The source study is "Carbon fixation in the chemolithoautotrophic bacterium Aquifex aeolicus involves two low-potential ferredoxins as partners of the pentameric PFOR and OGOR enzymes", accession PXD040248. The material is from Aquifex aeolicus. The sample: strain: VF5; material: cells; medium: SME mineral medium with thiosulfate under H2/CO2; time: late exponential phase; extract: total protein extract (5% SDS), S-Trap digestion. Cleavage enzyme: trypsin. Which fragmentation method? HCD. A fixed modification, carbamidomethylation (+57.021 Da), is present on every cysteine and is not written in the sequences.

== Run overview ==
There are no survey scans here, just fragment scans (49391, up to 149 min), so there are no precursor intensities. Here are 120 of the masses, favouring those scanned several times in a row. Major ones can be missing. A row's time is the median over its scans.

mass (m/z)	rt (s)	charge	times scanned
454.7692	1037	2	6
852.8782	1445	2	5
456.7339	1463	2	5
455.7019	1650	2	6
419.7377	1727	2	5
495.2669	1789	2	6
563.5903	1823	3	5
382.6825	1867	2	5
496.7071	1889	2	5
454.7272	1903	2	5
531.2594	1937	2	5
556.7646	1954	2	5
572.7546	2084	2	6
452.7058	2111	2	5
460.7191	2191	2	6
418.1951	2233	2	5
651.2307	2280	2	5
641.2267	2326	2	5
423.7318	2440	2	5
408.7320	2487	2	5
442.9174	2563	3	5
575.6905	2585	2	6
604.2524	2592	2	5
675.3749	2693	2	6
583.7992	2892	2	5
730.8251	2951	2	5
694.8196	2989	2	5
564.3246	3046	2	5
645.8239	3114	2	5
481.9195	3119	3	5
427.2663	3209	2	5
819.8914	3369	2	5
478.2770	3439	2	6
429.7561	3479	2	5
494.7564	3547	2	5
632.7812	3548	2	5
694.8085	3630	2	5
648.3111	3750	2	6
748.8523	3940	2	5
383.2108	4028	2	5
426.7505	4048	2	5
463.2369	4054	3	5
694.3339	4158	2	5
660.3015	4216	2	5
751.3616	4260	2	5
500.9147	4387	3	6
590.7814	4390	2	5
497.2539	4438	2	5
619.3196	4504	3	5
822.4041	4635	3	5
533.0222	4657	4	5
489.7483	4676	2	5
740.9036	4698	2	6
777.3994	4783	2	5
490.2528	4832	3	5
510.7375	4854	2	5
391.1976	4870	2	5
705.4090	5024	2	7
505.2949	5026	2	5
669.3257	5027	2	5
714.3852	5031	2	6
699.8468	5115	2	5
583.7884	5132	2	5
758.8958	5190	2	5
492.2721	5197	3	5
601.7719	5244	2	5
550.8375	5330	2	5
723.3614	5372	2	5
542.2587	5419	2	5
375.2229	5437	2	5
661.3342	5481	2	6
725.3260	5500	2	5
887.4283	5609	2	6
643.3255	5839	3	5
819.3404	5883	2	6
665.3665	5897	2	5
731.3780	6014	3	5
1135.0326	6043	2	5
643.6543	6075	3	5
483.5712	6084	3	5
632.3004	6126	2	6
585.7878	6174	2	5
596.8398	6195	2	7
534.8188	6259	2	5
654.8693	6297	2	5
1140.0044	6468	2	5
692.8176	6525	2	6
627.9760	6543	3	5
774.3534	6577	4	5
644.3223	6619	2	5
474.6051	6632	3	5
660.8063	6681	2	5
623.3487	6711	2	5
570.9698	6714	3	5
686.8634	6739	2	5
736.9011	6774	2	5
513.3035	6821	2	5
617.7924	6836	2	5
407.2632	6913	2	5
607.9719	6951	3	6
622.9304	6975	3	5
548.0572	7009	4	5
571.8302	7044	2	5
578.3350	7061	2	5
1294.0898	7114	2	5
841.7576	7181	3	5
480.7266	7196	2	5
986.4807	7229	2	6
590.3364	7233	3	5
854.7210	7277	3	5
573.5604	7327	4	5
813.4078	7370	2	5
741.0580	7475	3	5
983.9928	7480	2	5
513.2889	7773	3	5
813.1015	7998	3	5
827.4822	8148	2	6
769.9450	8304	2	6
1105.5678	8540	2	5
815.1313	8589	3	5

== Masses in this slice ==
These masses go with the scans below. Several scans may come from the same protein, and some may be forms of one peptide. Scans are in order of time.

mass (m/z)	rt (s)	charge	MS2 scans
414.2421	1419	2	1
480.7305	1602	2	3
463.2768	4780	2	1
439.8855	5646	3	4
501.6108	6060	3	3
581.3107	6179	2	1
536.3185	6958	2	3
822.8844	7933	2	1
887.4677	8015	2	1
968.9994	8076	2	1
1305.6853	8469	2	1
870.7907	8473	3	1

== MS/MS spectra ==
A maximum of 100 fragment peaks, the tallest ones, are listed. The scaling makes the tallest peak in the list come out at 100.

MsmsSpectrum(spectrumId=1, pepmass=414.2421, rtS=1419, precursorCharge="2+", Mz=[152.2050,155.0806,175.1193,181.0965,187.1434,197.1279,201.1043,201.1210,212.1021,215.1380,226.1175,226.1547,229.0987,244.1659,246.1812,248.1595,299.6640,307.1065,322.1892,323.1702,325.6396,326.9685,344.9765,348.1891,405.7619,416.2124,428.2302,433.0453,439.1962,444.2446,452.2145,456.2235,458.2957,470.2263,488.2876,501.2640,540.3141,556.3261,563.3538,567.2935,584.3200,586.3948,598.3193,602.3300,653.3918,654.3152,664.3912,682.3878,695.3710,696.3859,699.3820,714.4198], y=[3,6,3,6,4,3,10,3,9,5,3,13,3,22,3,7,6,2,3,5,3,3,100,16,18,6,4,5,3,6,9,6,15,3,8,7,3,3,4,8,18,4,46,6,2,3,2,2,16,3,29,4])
Possible peptides: {"KPNPFPK": "90%"}
Fragment assignments: 244.1659 = y2 | 488.2876 = y4 | 602.3300 = y5 | 699.3820 = y6 | 226.1547 = b2 | 584.3200 = b5 | 322.1892 = b3-H2O | 323.1702 = b3-NH3 | 567.2935 = b5-NH3 | 556.3261 = a5 | 456.2235 = int PNPF

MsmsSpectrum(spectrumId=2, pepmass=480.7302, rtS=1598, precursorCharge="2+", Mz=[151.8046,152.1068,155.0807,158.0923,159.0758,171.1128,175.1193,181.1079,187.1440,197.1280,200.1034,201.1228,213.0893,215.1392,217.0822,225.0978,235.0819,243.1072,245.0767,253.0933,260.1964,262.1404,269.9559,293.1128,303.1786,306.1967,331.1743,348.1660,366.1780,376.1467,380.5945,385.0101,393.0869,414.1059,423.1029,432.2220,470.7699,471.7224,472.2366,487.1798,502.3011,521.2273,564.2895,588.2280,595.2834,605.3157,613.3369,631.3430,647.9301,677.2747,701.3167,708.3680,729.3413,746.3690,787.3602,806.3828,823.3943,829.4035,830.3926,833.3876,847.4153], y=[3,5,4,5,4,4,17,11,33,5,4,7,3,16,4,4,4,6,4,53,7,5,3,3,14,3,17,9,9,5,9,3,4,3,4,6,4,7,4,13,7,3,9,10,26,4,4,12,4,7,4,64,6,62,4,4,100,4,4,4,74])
Possible peptides: {"HDLYEGAR": "99%"}
Fragment assignments: 175.1193 = y1 | 303.1786 = y3 | 432.2220 = y4 | 595.2834 = y5 | 708.3680 = y6 | 823.3943 = y7 | 253.0933 = b2 | 366.1780 = b3 | 158.0923 = y1-NH3 | 235.0819 = b2-H2O | 348.1660 = b3-H2O | 225.0978 = a2 | 471.7224 = precursor-H2O 2+ | 293.1128 = int YE | 521.2273 = int DLYE

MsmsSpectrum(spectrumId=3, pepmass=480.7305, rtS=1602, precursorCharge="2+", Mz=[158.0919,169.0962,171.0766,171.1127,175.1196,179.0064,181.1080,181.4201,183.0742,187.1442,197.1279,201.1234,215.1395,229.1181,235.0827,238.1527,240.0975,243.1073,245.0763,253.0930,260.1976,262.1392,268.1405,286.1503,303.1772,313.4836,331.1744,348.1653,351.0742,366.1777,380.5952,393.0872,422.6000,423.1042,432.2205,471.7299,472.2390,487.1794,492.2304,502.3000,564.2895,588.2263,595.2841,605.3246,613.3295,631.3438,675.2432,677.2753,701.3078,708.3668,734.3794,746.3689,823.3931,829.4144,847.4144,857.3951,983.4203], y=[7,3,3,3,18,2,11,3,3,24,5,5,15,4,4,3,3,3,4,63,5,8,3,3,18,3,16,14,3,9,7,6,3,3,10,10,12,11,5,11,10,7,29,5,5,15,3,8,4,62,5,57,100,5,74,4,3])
Same precursor as scan 2 and at about the same time. The peaks in common include that scan's b2, b3, y1, y3, y4, y5, y6 and y7.
Possible peptides: {"HDLYEGAR": "99%"}
Fragment assignments: 175.1196 = y1 | 303.1772 = y3 | 432.2205 = y4 | 595.2841 = y5 | 708.3668 = y6 | 823.3931 = y7 | 253.0930 = b2 | 366.1777 = b3 | 158.0919 = y1-NH3 | 286.1503 = y3-NH3 | 235.0827 = b2-H2O | 348.1653 = b3-H2O | 471.7299 = precursor-H2O 2+ | 201.1234 = int DL-CO | 229.1181 = int DL

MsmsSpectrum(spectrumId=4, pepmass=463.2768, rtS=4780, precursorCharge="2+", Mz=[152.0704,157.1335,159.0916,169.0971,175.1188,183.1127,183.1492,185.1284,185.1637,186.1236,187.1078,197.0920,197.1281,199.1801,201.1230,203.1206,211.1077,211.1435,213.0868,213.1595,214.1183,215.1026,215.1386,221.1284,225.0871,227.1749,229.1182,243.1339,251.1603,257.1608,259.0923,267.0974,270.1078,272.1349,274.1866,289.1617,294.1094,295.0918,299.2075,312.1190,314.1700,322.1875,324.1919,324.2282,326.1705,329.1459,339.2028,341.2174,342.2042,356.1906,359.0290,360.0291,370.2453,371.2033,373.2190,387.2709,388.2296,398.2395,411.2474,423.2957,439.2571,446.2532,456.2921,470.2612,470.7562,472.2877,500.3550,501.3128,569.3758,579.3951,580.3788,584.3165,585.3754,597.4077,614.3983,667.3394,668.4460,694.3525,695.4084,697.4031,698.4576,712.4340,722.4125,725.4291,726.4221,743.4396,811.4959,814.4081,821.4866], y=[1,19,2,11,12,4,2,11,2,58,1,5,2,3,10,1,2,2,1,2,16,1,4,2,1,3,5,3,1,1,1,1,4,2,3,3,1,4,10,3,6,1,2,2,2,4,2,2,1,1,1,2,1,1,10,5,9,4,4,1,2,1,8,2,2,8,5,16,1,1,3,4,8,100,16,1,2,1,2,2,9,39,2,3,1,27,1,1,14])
Possible peptides: {"NVDPLLVR": "99%"}
Fragment assignments: 175.1188 = y1 | 274.1866 = y2 | 387.2709 = y3 | 500.3550 = y4 | 597.4077 = y5 | 299.2075 = y5 2+ | 712.4340 = y6 | 811.4959 = y7 | 214.1183 = b2 | 329.1459 = b3 | 257.1608 = y2-NH3 | 370.2453 = y3-NH3 | 580.3788 = y5-NH3 | 695.4084 = y6-NH3 | 197.0920 = b2-NH3 | 312.1190 = b3-NH3 | 186.1236 = a2 | 183.1492 = int PL-CO | 185.1637 = int LV-CO | 187.1078 = int VD-CO | 199.1801 = int LL-CO | 211.1435 = int PL | 213.0868 = int DP | 213.1595 = int LV | 215.1026 = int VD | 227.1749 = int LL | 324.2282 = int PLL | 326.1705 = int DPL | 423.2957 = int PLLV | 439.2571 = int DPLL

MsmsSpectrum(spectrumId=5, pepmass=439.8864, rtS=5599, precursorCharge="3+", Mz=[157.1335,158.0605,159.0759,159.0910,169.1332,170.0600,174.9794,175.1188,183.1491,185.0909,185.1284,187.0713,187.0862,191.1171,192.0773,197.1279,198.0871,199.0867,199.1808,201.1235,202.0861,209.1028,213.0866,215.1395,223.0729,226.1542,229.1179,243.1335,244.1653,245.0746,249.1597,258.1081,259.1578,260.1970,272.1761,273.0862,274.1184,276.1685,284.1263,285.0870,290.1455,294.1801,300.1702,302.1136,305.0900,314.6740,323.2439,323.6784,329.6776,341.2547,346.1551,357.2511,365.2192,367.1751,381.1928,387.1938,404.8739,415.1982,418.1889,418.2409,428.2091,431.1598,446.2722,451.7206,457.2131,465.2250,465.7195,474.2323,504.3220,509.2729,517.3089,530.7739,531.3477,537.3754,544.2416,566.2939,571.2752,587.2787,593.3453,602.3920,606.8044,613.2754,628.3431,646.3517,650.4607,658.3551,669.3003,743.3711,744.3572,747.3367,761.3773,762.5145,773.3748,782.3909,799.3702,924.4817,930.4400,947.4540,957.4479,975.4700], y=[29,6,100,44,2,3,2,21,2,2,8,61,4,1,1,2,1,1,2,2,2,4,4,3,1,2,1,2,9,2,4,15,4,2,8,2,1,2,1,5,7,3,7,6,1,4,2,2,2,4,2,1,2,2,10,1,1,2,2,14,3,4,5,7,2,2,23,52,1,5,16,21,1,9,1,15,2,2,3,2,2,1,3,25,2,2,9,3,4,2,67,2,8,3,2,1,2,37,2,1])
Possible peptides: {"DAALWDEVKDR": "99%"}
Fragment assignments: 175.1188 = y1 | 290.1455 = y2 | 418.2409 = y3 | 517.3089 = y4 | 259.1578 = y4 2+ | 646.3517 = y5 | 323.6784 = y5 2+ | 761.3773 = y6 | 381.1928 = y6 2+ | 947.4540 = y7 | 474.2323 = y7 2+ | 530.7739 = y8 2+ | 566.2939 = y9 2+ | 187.0713 = b2 | 258.1081 = b3 | 628.3431 = y5-H2O | 314.6740 = y5-H2O 2+ | 743.3711 = y6-H2O | 744.3572 = y6-NH3 | 465.2250 = y7-H2O 2+ | 465.7195 = y7-NH3 2+ | 159.0759 = a2 | 157.1335 = int AL-CO | 185.1284 = int AL | 201.1235 = int EV-CO | 229.1179 = int EV | 245.0746 = int DE | 272.1761 = int LW-CO | 274.1184 = int WD-CO | 300.1702 = int LW | 302.1136 = int WD | 415.1982 = int LWD | 544.2416 = int LWDE | 159.0910 = immonium W

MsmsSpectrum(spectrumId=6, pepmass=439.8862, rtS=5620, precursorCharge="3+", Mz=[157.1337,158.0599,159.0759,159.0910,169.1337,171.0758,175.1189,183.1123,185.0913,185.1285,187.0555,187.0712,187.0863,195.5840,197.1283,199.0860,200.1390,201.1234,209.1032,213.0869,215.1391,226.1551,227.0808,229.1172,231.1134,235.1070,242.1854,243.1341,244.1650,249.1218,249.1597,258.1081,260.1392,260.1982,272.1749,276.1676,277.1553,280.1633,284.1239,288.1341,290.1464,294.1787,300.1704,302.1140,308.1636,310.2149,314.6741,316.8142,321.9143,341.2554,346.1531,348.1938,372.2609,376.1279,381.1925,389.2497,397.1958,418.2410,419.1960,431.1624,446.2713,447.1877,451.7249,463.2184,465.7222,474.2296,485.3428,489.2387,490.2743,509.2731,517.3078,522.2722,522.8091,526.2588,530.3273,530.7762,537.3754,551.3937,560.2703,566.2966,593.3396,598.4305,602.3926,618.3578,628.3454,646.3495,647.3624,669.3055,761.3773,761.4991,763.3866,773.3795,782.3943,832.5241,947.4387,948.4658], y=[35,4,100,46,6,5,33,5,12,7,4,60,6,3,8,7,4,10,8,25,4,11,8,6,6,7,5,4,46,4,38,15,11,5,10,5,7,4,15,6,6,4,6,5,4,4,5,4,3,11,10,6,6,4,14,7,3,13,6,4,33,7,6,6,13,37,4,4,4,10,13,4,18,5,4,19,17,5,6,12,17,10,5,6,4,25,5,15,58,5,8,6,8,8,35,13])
Same precursor as scan 5 and at about the same time. The peaks in common include that scan's y3, y4, y5, y6, y6 2+, y7 2+, y8 2+ and y9 2+.
Possible peptides: {"DAALWDEVKDR": "99%"}
Fragment assignments: 175.1189 = y1 | 290.1464 = y2 | 418.2410 = y3 | 517.3078 = y4 | 646.3495 = y5 | 761.3773 = y6 | 381.1925 = y6 2+ | 474.2296 = y7 2+ | 530.7762 = y8 2+ | 566.2966 = y9 2+ | 187.0712 = b2 | 258.1081 = b3 | 628.3454 = y5-H2O | 314.6741 = y5-H2O 2+ | 465.7222 = y7-NH3 2+ | 159.0759 = a2 | 159.0910 = immonium W

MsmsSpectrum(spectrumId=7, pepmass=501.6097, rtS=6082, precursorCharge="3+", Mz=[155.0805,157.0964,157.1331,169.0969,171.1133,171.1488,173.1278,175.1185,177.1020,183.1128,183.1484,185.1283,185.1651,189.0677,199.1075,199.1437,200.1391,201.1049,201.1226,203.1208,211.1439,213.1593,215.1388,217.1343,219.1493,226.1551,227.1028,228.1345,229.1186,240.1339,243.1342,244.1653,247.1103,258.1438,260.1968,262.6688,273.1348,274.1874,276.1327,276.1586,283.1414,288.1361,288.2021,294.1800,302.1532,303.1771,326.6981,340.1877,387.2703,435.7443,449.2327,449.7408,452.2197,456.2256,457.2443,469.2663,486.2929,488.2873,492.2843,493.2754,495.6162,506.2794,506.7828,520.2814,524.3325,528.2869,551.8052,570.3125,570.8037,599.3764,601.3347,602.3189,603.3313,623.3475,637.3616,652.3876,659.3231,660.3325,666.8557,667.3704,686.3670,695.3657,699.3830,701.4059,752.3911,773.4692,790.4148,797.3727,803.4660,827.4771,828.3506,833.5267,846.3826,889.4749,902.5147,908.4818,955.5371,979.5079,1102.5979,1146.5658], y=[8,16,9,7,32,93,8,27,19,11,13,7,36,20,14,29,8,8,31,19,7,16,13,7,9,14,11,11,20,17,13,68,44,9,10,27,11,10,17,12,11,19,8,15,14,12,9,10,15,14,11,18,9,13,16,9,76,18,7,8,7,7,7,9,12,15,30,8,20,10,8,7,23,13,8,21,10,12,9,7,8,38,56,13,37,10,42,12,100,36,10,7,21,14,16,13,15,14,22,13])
Relative to scan 1, this peptide measures about 675.34 Da heavier. Shared peaks include that scan's y2, y4 and y6.
Possible peptides: {"IGMVFQKPNPFPK": "99%"}
Fragment assignments: 244.1653 = y2 | 488.2873 = y4 | 699.3830 = y6 | 827.4771 = y7 | 955.5371 = y8 | 1102.5979 = y9 | 551.8052 = y9 2+ | 601.3347 = y10 2+ | 666.8557 = y11 2+ | 695.3657 = y12 2+ | 171.1133 = b2 | 302.1532 = b3 | 226.1551 = y2-H2O | 659.3231 = b6-NH3 | 288.1361 = int GMV | 456.2256 = int PNPF

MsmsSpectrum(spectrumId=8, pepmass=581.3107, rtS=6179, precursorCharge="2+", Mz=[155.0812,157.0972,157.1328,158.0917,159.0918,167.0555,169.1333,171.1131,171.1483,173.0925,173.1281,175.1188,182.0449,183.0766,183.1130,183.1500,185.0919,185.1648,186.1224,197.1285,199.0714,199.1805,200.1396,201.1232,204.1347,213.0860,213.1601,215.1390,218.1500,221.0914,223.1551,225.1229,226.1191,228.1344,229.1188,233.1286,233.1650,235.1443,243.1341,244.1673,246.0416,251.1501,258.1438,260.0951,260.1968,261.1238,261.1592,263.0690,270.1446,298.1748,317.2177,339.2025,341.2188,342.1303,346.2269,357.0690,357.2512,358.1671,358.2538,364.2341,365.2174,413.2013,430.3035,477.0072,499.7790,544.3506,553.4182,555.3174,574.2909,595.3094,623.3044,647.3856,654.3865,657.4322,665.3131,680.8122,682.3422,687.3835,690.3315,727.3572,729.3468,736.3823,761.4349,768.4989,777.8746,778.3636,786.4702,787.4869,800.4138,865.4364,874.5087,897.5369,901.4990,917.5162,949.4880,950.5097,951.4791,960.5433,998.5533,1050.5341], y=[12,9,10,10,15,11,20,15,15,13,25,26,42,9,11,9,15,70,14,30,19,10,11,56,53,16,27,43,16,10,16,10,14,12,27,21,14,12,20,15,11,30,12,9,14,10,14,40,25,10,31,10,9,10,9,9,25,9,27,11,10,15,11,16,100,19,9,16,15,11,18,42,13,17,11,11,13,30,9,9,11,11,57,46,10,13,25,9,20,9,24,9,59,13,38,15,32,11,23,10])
Possible peptides: {"YPDEINLIGK": "99%"}
Fragment assignments: 204.1347 = y2 | 317.2177 = y3 | 430.3035 = y4 | 544.3506 = y5 | 657.4322 = y6 | 786.4702 = y7 | 901.4990 = y8 | 998.5533 = y9 | 499.7790 = y9 2+ | 261.1238 = b2 | 186.1224 = y2-H2O | 233.1286 = a2

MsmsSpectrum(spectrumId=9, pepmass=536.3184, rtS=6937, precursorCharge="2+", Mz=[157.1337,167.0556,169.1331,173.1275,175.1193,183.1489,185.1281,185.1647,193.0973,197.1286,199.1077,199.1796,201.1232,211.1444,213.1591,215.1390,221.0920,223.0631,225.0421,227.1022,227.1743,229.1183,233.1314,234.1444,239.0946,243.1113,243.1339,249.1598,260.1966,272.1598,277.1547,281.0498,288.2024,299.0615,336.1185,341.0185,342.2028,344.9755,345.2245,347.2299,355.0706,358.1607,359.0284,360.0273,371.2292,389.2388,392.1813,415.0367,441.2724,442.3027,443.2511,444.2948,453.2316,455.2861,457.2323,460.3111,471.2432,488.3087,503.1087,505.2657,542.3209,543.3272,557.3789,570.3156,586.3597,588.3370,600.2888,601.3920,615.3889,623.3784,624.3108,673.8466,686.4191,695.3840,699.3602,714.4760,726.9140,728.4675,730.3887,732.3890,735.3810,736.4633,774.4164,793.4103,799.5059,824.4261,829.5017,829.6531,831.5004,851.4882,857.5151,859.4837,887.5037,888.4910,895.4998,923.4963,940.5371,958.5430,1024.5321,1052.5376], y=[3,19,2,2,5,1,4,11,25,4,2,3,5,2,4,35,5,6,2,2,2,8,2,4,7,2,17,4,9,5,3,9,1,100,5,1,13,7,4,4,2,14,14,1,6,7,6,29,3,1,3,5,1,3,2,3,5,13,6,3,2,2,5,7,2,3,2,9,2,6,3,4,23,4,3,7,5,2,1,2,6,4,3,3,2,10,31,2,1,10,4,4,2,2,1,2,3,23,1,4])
Possible peptides: {"IEDLIVELK": "99%"}
Fragment assignments: 260.1966 = y2 | 389.2388 = y3 | 488.3087 = y4 | 601.3920 = y5 | 714.4760 = y6 | 829.5017 = y7 | 958.5430 = y8 | 243.1339 = b2 | 358.1607 = b3 | 471.2432 = b4 | 371.2292 = y3-H2O | 940.5371 = y8-H2O | 453.2316 = b4-H2O | 215.1390 = a2 | 443.2511 = a4 | 342.2028 = int DLI | 441.2724 = int DLIV | 455.2861 = int LIVE

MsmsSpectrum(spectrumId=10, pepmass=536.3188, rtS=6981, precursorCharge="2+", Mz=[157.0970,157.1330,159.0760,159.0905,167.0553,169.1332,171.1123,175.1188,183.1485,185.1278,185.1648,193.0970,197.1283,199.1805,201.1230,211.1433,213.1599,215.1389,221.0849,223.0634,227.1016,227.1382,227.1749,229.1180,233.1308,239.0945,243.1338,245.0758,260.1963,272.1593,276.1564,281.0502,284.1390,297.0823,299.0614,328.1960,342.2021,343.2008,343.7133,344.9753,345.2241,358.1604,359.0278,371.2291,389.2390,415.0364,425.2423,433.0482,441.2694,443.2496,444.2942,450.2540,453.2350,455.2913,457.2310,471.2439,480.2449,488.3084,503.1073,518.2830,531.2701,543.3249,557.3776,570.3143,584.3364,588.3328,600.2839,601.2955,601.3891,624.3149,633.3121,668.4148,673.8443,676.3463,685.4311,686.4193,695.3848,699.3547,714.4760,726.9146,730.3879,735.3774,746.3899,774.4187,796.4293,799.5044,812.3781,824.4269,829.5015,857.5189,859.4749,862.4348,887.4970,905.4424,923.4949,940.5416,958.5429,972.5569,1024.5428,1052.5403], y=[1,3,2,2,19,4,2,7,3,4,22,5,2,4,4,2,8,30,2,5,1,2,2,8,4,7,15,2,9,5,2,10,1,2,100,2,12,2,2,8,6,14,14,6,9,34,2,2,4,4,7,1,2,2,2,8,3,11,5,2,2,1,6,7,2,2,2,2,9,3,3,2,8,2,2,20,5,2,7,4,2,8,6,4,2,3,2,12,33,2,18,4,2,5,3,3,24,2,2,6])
Same precursor as scan 9. Shared peaks include that scan's b4, y2, y3, y4, y5, y6, y7 and y8.
Possible peptides: {"IEDLIVELK": "99%"}
Fragment assignments: 260.1963 = y2 | 389.2390 = y3 | 488.3084 = y4 | 601.3891 = y5 | 714.4760 = y6 | 829.5015 = y7 | 958.5429 = y8 | 243.1338 = b2 | 358.1604 = b3 | 471.2439 = b4 | 371.2291 = y3-H2O | 940.5416 = y8-H2O | 453.2350 = b4-H2O | 215.1389 = a2 | 443.2496 = a4 | 342.2021 = int DLI | 441.2694 = int DLIV

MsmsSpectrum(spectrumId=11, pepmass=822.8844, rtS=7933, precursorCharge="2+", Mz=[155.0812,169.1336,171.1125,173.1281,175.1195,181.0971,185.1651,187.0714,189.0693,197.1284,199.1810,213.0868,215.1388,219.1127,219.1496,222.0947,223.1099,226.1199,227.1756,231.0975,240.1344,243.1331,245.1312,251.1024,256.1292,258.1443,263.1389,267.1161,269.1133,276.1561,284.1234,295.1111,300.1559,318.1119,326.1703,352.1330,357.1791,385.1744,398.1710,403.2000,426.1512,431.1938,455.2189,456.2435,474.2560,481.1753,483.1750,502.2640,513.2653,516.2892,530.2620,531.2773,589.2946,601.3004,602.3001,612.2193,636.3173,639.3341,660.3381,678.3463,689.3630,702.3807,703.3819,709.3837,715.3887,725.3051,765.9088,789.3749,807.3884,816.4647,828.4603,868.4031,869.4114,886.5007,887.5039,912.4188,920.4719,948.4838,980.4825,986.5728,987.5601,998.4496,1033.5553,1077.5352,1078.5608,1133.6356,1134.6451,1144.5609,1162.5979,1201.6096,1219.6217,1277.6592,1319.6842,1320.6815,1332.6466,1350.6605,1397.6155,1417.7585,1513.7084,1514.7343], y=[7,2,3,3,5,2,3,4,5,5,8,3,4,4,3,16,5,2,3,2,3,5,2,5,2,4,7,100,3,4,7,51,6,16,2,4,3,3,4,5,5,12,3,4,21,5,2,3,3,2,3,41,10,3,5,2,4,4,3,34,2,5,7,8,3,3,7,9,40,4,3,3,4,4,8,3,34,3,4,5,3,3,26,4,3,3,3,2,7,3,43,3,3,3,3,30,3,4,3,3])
Possible peptides: {"MYMGELIEFGPTEK": "99%"}
Fragment assignments: 276.1561 = y2 | 474.2560 = y4 | 531.2773 = y5 | 678.3463 = y6 | 807.3884 = y7 | 920.4719 = y8 | 1033.5553 = y9 | 1162.5979 = y10 | 1219.6217 = y11 | 1350.6605 = y12 | 295.1111 = b2 | 426.1512 = b3 | 483.1750 = b4 | 612.2193 = b5 | 725.3051 = b6 | 258.1443 = y2-H2O | 456.2435 = y4-H2O | 513.2653 = y5-H2O | 660.3381 = y6-H2O | 789.3749 = y7-H2O | 1201.6096 = y11-H2O | 1332.6466 = y12-H2O | 267.1161 = a2 | 155.0812 = int GP | 187.0714 = int GE | 189.0693 = int MG | 199.1810 = int LI-CO | 213.0868 = int TE-H2O | 215.1388 = int EL-CO | 227.1756 = int LI | 231.0975 = int TE | 243.1331 = int EL | 256.1292 = int GPT | 300.1559 = int GEL | 318.1119 = int MGE | 352.1330 = int YMG | 385.1744 = int GPTE | 403.2000 = int FGPT | 431.1938 = int MGEL | 481.1753 = int YMGE

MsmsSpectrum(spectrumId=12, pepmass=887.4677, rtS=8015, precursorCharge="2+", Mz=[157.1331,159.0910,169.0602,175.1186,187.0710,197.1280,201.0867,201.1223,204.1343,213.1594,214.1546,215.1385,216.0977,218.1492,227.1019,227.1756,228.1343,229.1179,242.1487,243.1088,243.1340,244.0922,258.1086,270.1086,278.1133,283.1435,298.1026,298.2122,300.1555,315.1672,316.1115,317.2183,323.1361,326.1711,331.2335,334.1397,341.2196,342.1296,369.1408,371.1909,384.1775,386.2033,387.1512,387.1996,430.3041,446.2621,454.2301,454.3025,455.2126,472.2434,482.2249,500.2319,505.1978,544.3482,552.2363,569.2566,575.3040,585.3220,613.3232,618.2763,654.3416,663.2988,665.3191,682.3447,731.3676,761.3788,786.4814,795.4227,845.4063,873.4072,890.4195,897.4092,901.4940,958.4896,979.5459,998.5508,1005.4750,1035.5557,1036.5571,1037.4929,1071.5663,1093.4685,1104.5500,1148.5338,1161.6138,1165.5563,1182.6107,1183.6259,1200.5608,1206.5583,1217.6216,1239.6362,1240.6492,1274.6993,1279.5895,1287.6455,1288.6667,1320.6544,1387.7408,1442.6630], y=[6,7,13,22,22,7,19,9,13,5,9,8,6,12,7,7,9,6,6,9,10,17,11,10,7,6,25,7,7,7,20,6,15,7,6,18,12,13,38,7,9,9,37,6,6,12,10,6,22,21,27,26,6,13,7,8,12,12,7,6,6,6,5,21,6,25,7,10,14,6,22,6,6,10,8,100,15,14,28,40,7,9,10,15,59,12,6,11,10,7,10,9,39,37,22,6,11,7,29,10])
Compared with scan 8, this peptide measures about 612.31 Da heavier. Shared peaks include scan 8's y2, y3, y4, y5, y7, y8 and y9.
Possible peptides: {"EGEAILYPDEINLIGK": "99%"}
Fragment assignments: 204.1343 = y2 | 317.2183 = y3 | 430.3041 = y4 | 544.3482 = y5 | 786.4814 = y7 | 901.4940 = y8 | 998.5508 = y9 | 1161.6138 = y10 | 1274.6993 = y11 | 187.0710 = b2 | 316.1115 = b3 | 387.1512 = b4 | 500.2319 = b5 | 613.3232 = b6 | 169.0602 = b2-H2O | 298.1026 = b3-H2O | 369.1408 = b4-H2O | 482.2249 = b5-H2O | 472.2434 = a5 | 585.3220 = a6 | 258.1086 = int GEA | 298.2122 = int AIL | 341.2196 = int INL | 342.1296 = int PDE | 371.1909 = int GEAI | 454.3025 = int INLI | 455.2126 = int PDEI | 569.2566 = int PDEIN | 682.3447 = int PDEINL

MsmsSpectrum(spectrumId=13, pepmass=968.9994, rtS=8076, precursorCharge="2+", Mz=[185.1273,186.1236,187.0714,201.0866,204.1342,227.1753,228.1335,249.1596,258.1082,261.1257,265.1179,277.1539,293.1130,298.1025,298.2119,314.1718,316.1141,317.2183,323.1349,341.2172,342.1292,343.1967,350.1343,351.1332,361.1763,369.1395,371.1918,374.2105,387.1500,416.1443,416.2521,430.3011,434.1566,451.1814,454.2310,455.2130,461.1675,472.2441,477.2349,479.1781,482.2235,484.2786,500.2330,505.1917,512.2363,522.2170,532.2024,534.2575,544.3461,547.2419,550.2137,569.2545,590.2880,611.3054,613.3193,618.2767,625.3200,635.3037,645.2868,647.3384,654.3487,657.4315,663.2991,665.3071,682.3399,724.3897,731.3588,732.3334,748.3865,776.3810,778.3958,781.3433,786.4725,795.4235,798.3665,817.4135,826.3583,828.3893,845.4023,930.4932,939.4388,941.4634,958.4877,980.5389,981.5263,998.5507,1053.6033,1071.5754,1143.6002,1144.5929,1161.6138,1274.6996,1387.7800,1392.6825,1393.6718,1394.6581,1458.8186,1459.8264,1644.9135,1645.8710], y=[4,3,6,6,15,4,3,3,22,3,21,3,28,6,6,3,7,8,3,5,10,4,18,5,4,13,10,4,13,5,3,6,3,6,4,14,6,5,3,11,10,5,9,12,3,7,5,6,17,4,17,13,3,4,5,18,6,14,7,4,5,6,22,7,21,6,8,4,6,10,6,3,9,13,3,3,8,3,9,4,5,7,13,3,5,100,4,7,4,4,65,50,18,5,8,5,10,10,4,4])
Relative to scan 12, this peptide measures about 163.06 Da heavier. Shared peaks include scan 12's y2, y3, y4, y5, y7, y9, y10 and y11. Moved by the same mass: scan 12's b2 to 350.1343 (b3 here), b3 to 479.1781 (b4 here), b4 to 550.2137 (b5 here), b5 to 663.2991 (b6 here), b6 to 776.3810 (b7 here).
Possible peptides: {"YEGEAILYPDEINLIGK": "99%"}
Fragment assignments: 204.1342 = y2 | 317.2183 = y3 | 430.3011 = y4 | 544.3461 = y5 | 657.4315 = y6 | 786.4725 = y7 | 998.5507 = y9 | 1161.6138 = y10 | 1274.6996 = y11 | 1387.7800 = y12 | 1458.8186 = y13 | 293.1130 = b2 | 350.1343 = b3 | 479.1781 = b4 | 550.2137 = b5 | 663.2991 = b6 | 776.3810 = b7 | 939.4388 = b8 | 186.1236 = y2-H2O | 980.5389 = y9-H2O | 981.5263 = y9-NH3 | 1143.6002 = y10-H2O | 1144.5929 = y10-NH3 | 461.1675 = b4-H2O | 532.2024 = b5-H2O | 645.2868 = b6-H2O | 265.1179 = a2 | 451.1814 = a4 | 522.2170 = a5 | 635.3037 = a6 | 748.3865 = a7 | 185.1273 = int AI | 187.0714 = int EG | 201.0866 = int EA | 227.1753 = int IL | 228.1335 = int IN | 249.1596 = int LY-CO | 258.1082 = int GEA | 261.1257 = int YP | 277.1539 = int LY | 298.1025 = int EGE-H2O | 298.2119 = int AIL | 314.1718 = int EAI | 316.1141 = int EGE | 341.2172 = int INL | 342.1292 = int PDE | 371.1918 = int GEAI | 387.1500 = int EGEA | 455.2130 = int PDEI | 505.1917 = int YPDE | 569.2545 = int PDEIN | 682.3399 = int PDEINL | 1459.8264 = y13 13C

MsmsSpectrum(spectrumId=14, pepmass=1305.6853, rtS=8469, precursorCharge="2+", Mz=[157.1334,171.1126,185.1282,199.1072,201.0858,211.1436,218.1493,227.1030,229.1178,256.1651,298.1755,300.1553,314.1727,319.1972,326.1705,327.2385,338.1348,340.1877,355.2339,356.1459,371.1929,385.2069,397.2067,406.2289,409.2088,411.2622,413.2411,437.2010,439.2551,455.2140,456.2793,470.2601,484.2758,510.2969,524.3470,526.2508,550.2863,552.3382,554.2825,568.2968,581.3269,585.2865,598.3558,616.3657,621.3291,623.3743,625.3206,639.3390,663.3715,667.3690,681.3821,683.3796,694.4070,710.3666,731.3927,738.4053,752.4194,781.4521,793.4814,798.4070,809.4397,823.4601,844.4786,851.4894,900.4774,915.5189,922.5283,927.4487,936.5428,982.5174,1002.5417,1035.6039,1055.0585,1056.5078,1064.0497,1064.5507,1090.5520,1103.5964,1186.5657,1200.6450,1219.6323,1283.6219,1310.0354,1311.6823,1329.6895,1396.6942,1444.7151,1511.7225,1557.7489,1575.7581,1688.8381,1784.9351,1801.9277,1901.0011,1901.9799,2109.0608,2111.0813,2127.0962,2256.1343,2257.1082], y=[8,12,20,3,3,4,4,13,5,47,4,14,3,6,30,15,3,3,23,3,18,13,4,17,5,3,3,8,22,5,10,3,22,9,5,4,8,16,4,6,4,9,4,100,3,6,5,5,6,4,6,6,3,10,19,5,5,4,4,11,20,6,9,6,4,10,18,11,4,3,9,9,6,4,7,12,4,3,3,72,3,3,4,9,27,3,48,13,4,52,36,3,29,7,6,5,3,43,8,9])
Possible peptides: {"AIAVEPEVLLMDEPTSALDPISTAK": "99%"}
Fragment assignments: 218.1493 = y2 | 319.1972 = y3 | 406.2289 = y4 | 616.3657 = y6 | 731.3927 = y7 | 844.4786 = y8 | 915.5189 = y9 | 1002.5417 = y10 | 1103.5964 = y11 | 1200.6450 = y12 | 1329.6895 = y13 | 1444.7151 = y14 | 1575.7581 = y15 | 1688.8381 = y16 | 1801.9277 = y17 | 1901.0011 = y18 | 2127.0962 = y20 | 1064.0497 = y20 2+ | 2256.1343 = y21 | 185.1282 = b2 | 256.1651 = b3 | 355.2339 = b4 | 484.2758 = b5 | 581.3269 = b6 | 710.3666 = b7 | 809.4397 = b8 | 922.5283 = b9 | 1035.6039 = b10 | 598.3558 = y6-H2O | 1311.6823 = y13-H2O | 1557.7489 = y15-H2O | 2109.0608 = y20-H2O | 157.1334 = a2 | 327.2385 = a4 | 456.2793 = a5 | 171.1126 = int AV | 199.1072 = int PT | 211.1436 = int PI | 227.1030 = int EP | 229.1178 = int VE | 298.1755 = int PIS | 300.1553 = int AVE | 326.1705 = int VEP | 338.1348 = int EPE-H2O | 356.1459 = int EPE | 397.2067 = int AVEP | 413.2411 = int IAVE | 439.2551 = int PEVL | 455.2140 = int VEPE | 470.2601 = int PTSAL | 552.3382 = int PEVLL | 585.2865 = int PTSALD | 683.3796 = int PEVLLM | 1064.5507 = y20 2+ 13C

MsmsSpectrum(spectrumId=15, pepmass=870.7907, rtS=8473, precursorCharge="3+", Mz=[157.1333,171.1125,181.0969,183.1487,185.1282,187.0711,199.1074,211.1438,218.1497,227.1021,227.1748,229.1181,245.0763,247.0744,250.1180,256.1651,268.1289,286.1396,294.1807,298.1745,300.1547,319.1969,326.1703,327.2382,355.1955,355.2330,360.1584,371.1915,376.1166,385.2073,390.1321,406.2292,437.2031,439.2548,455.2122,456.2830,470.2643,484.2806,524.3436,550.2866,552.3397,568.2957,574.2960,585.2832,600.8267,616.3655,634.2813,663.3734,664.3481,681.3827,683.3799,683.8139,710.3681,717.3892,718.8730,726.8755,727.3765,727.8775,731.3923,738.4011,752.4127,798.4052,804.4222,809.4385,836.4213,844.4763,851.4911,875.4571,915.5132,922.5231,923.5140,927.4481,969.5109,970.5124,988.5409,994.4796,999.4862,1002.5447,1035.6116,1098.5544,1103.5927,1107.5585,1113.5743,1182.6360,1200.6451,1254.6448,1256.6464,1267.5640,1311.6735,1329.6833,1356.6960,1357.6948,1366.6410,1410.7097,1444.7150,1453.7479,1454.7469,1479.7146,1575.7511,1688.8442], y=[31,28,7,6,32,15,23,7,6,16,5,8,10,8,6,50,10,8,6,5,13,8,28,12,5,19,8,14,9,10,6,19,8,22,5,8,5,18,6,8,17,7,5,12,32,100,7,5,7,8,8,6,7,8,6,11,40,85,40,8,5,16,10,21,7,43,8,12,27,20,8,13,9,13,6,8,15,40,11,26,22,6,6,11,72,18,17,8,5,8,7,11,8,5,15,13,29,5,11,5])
Same neutral mass as scan 14, at another charge and at about the same time. Recurring here: scan 14's y9, y10, y11, y12, y13, y14, y15 and y16.
Possible peptides: {"AIAVEPEVLLMDEPTSALDPISTAK": "99%"}
Fragment assignments: 218.1497 = y2 | 319.1969 = y3 | 406.2292 = y4 | 616.3655 = y6 | 731.3923 = y7 | 844.4763 = y8 | 915.5132 = y9 | 1002.5447 = y10 | 1103.5927 = y11 | 1200.6451 = y12 | 600.8267 = y12 2+ | 1329.6833 = y13 | 1444.7150 = y14 | 1575.7511 = y15 | 1688.8442 = y16 | 185.1282 = b2 | 256.1651 = b3 | 355.2330 = b4 | 484.2806 = b5 | 710.3681 = b7 | 809.4385 = b8 | 922.5231 = b9 | 1035.6116 = b10 | 1410.7097 = b13 | 1182.6360 = y12-H2O | 1311.6735 = y13-H2O | 157.1333 = a2 | 327.2382 = a4 | 456.2830 = a5 | 171.1125 = int AV | 181.0969 = int PT-H2O | 183.1487 = int PI-CO | 199.1074 = int PT | 211.1438 = int PI | 227.1021 = int EP | 227.1748 = int LL | 229.1181 = int VE | 245.0763 = int DE | 247.0744 = int MD | 268.1289 = int PTS-H2O | 286.1396 = int PTS | 298.1745 = int PIS | 300.1547 = int AVE | 326.1703 = int VEP | 360.1584 = int LMD | 376.1166 = int MDE | 439.2548 = int PEVL | 455.2122 = int VEPE | 552.3397 = int PEVLL | 585.2832 = int PTSALD | 683.3799 = int PEVLLM

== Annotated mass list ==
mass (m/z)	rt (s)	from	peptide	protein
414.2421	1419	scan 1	KPNPFPK	pstB
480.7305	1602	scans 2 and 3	HDLYEGAR	pstB
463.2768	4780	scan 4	NVDPLLVR	pstB
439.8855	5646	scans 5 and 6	DAALWDEVKDR	pstB
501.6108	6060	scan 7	IGMVFQKPNPFPK	pstB
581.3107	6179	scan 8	YPDEINLIGK	pstB
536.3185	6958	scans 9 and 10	IEDLIVELK	pstB
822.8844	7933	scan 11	MYMGELIEFGPTEK	pstB
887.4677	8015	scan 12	EGEAILYPDEINLIGK	pstB
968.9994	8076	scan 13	YEGEAILYPDEINLIGK	pstB
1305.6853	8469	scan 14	AIAVEPEVLLMDEPTSALDPISTAK	pstB
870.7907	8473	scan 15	AIAVEPEVLLMDEPTSALDPISTAK	pstB

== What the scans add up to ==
- Scans 1, 2, 3, 4, 5, 6, 7, 8, 9, 10, 11, 12, 13, 14 and 15: 11 peptides of Phosphate import ATP-binding protein PstB (pstB, O67154). These scans cover residues 58-90, 93-105, 136-146, 167-200 and 225-238 of its 257 residues.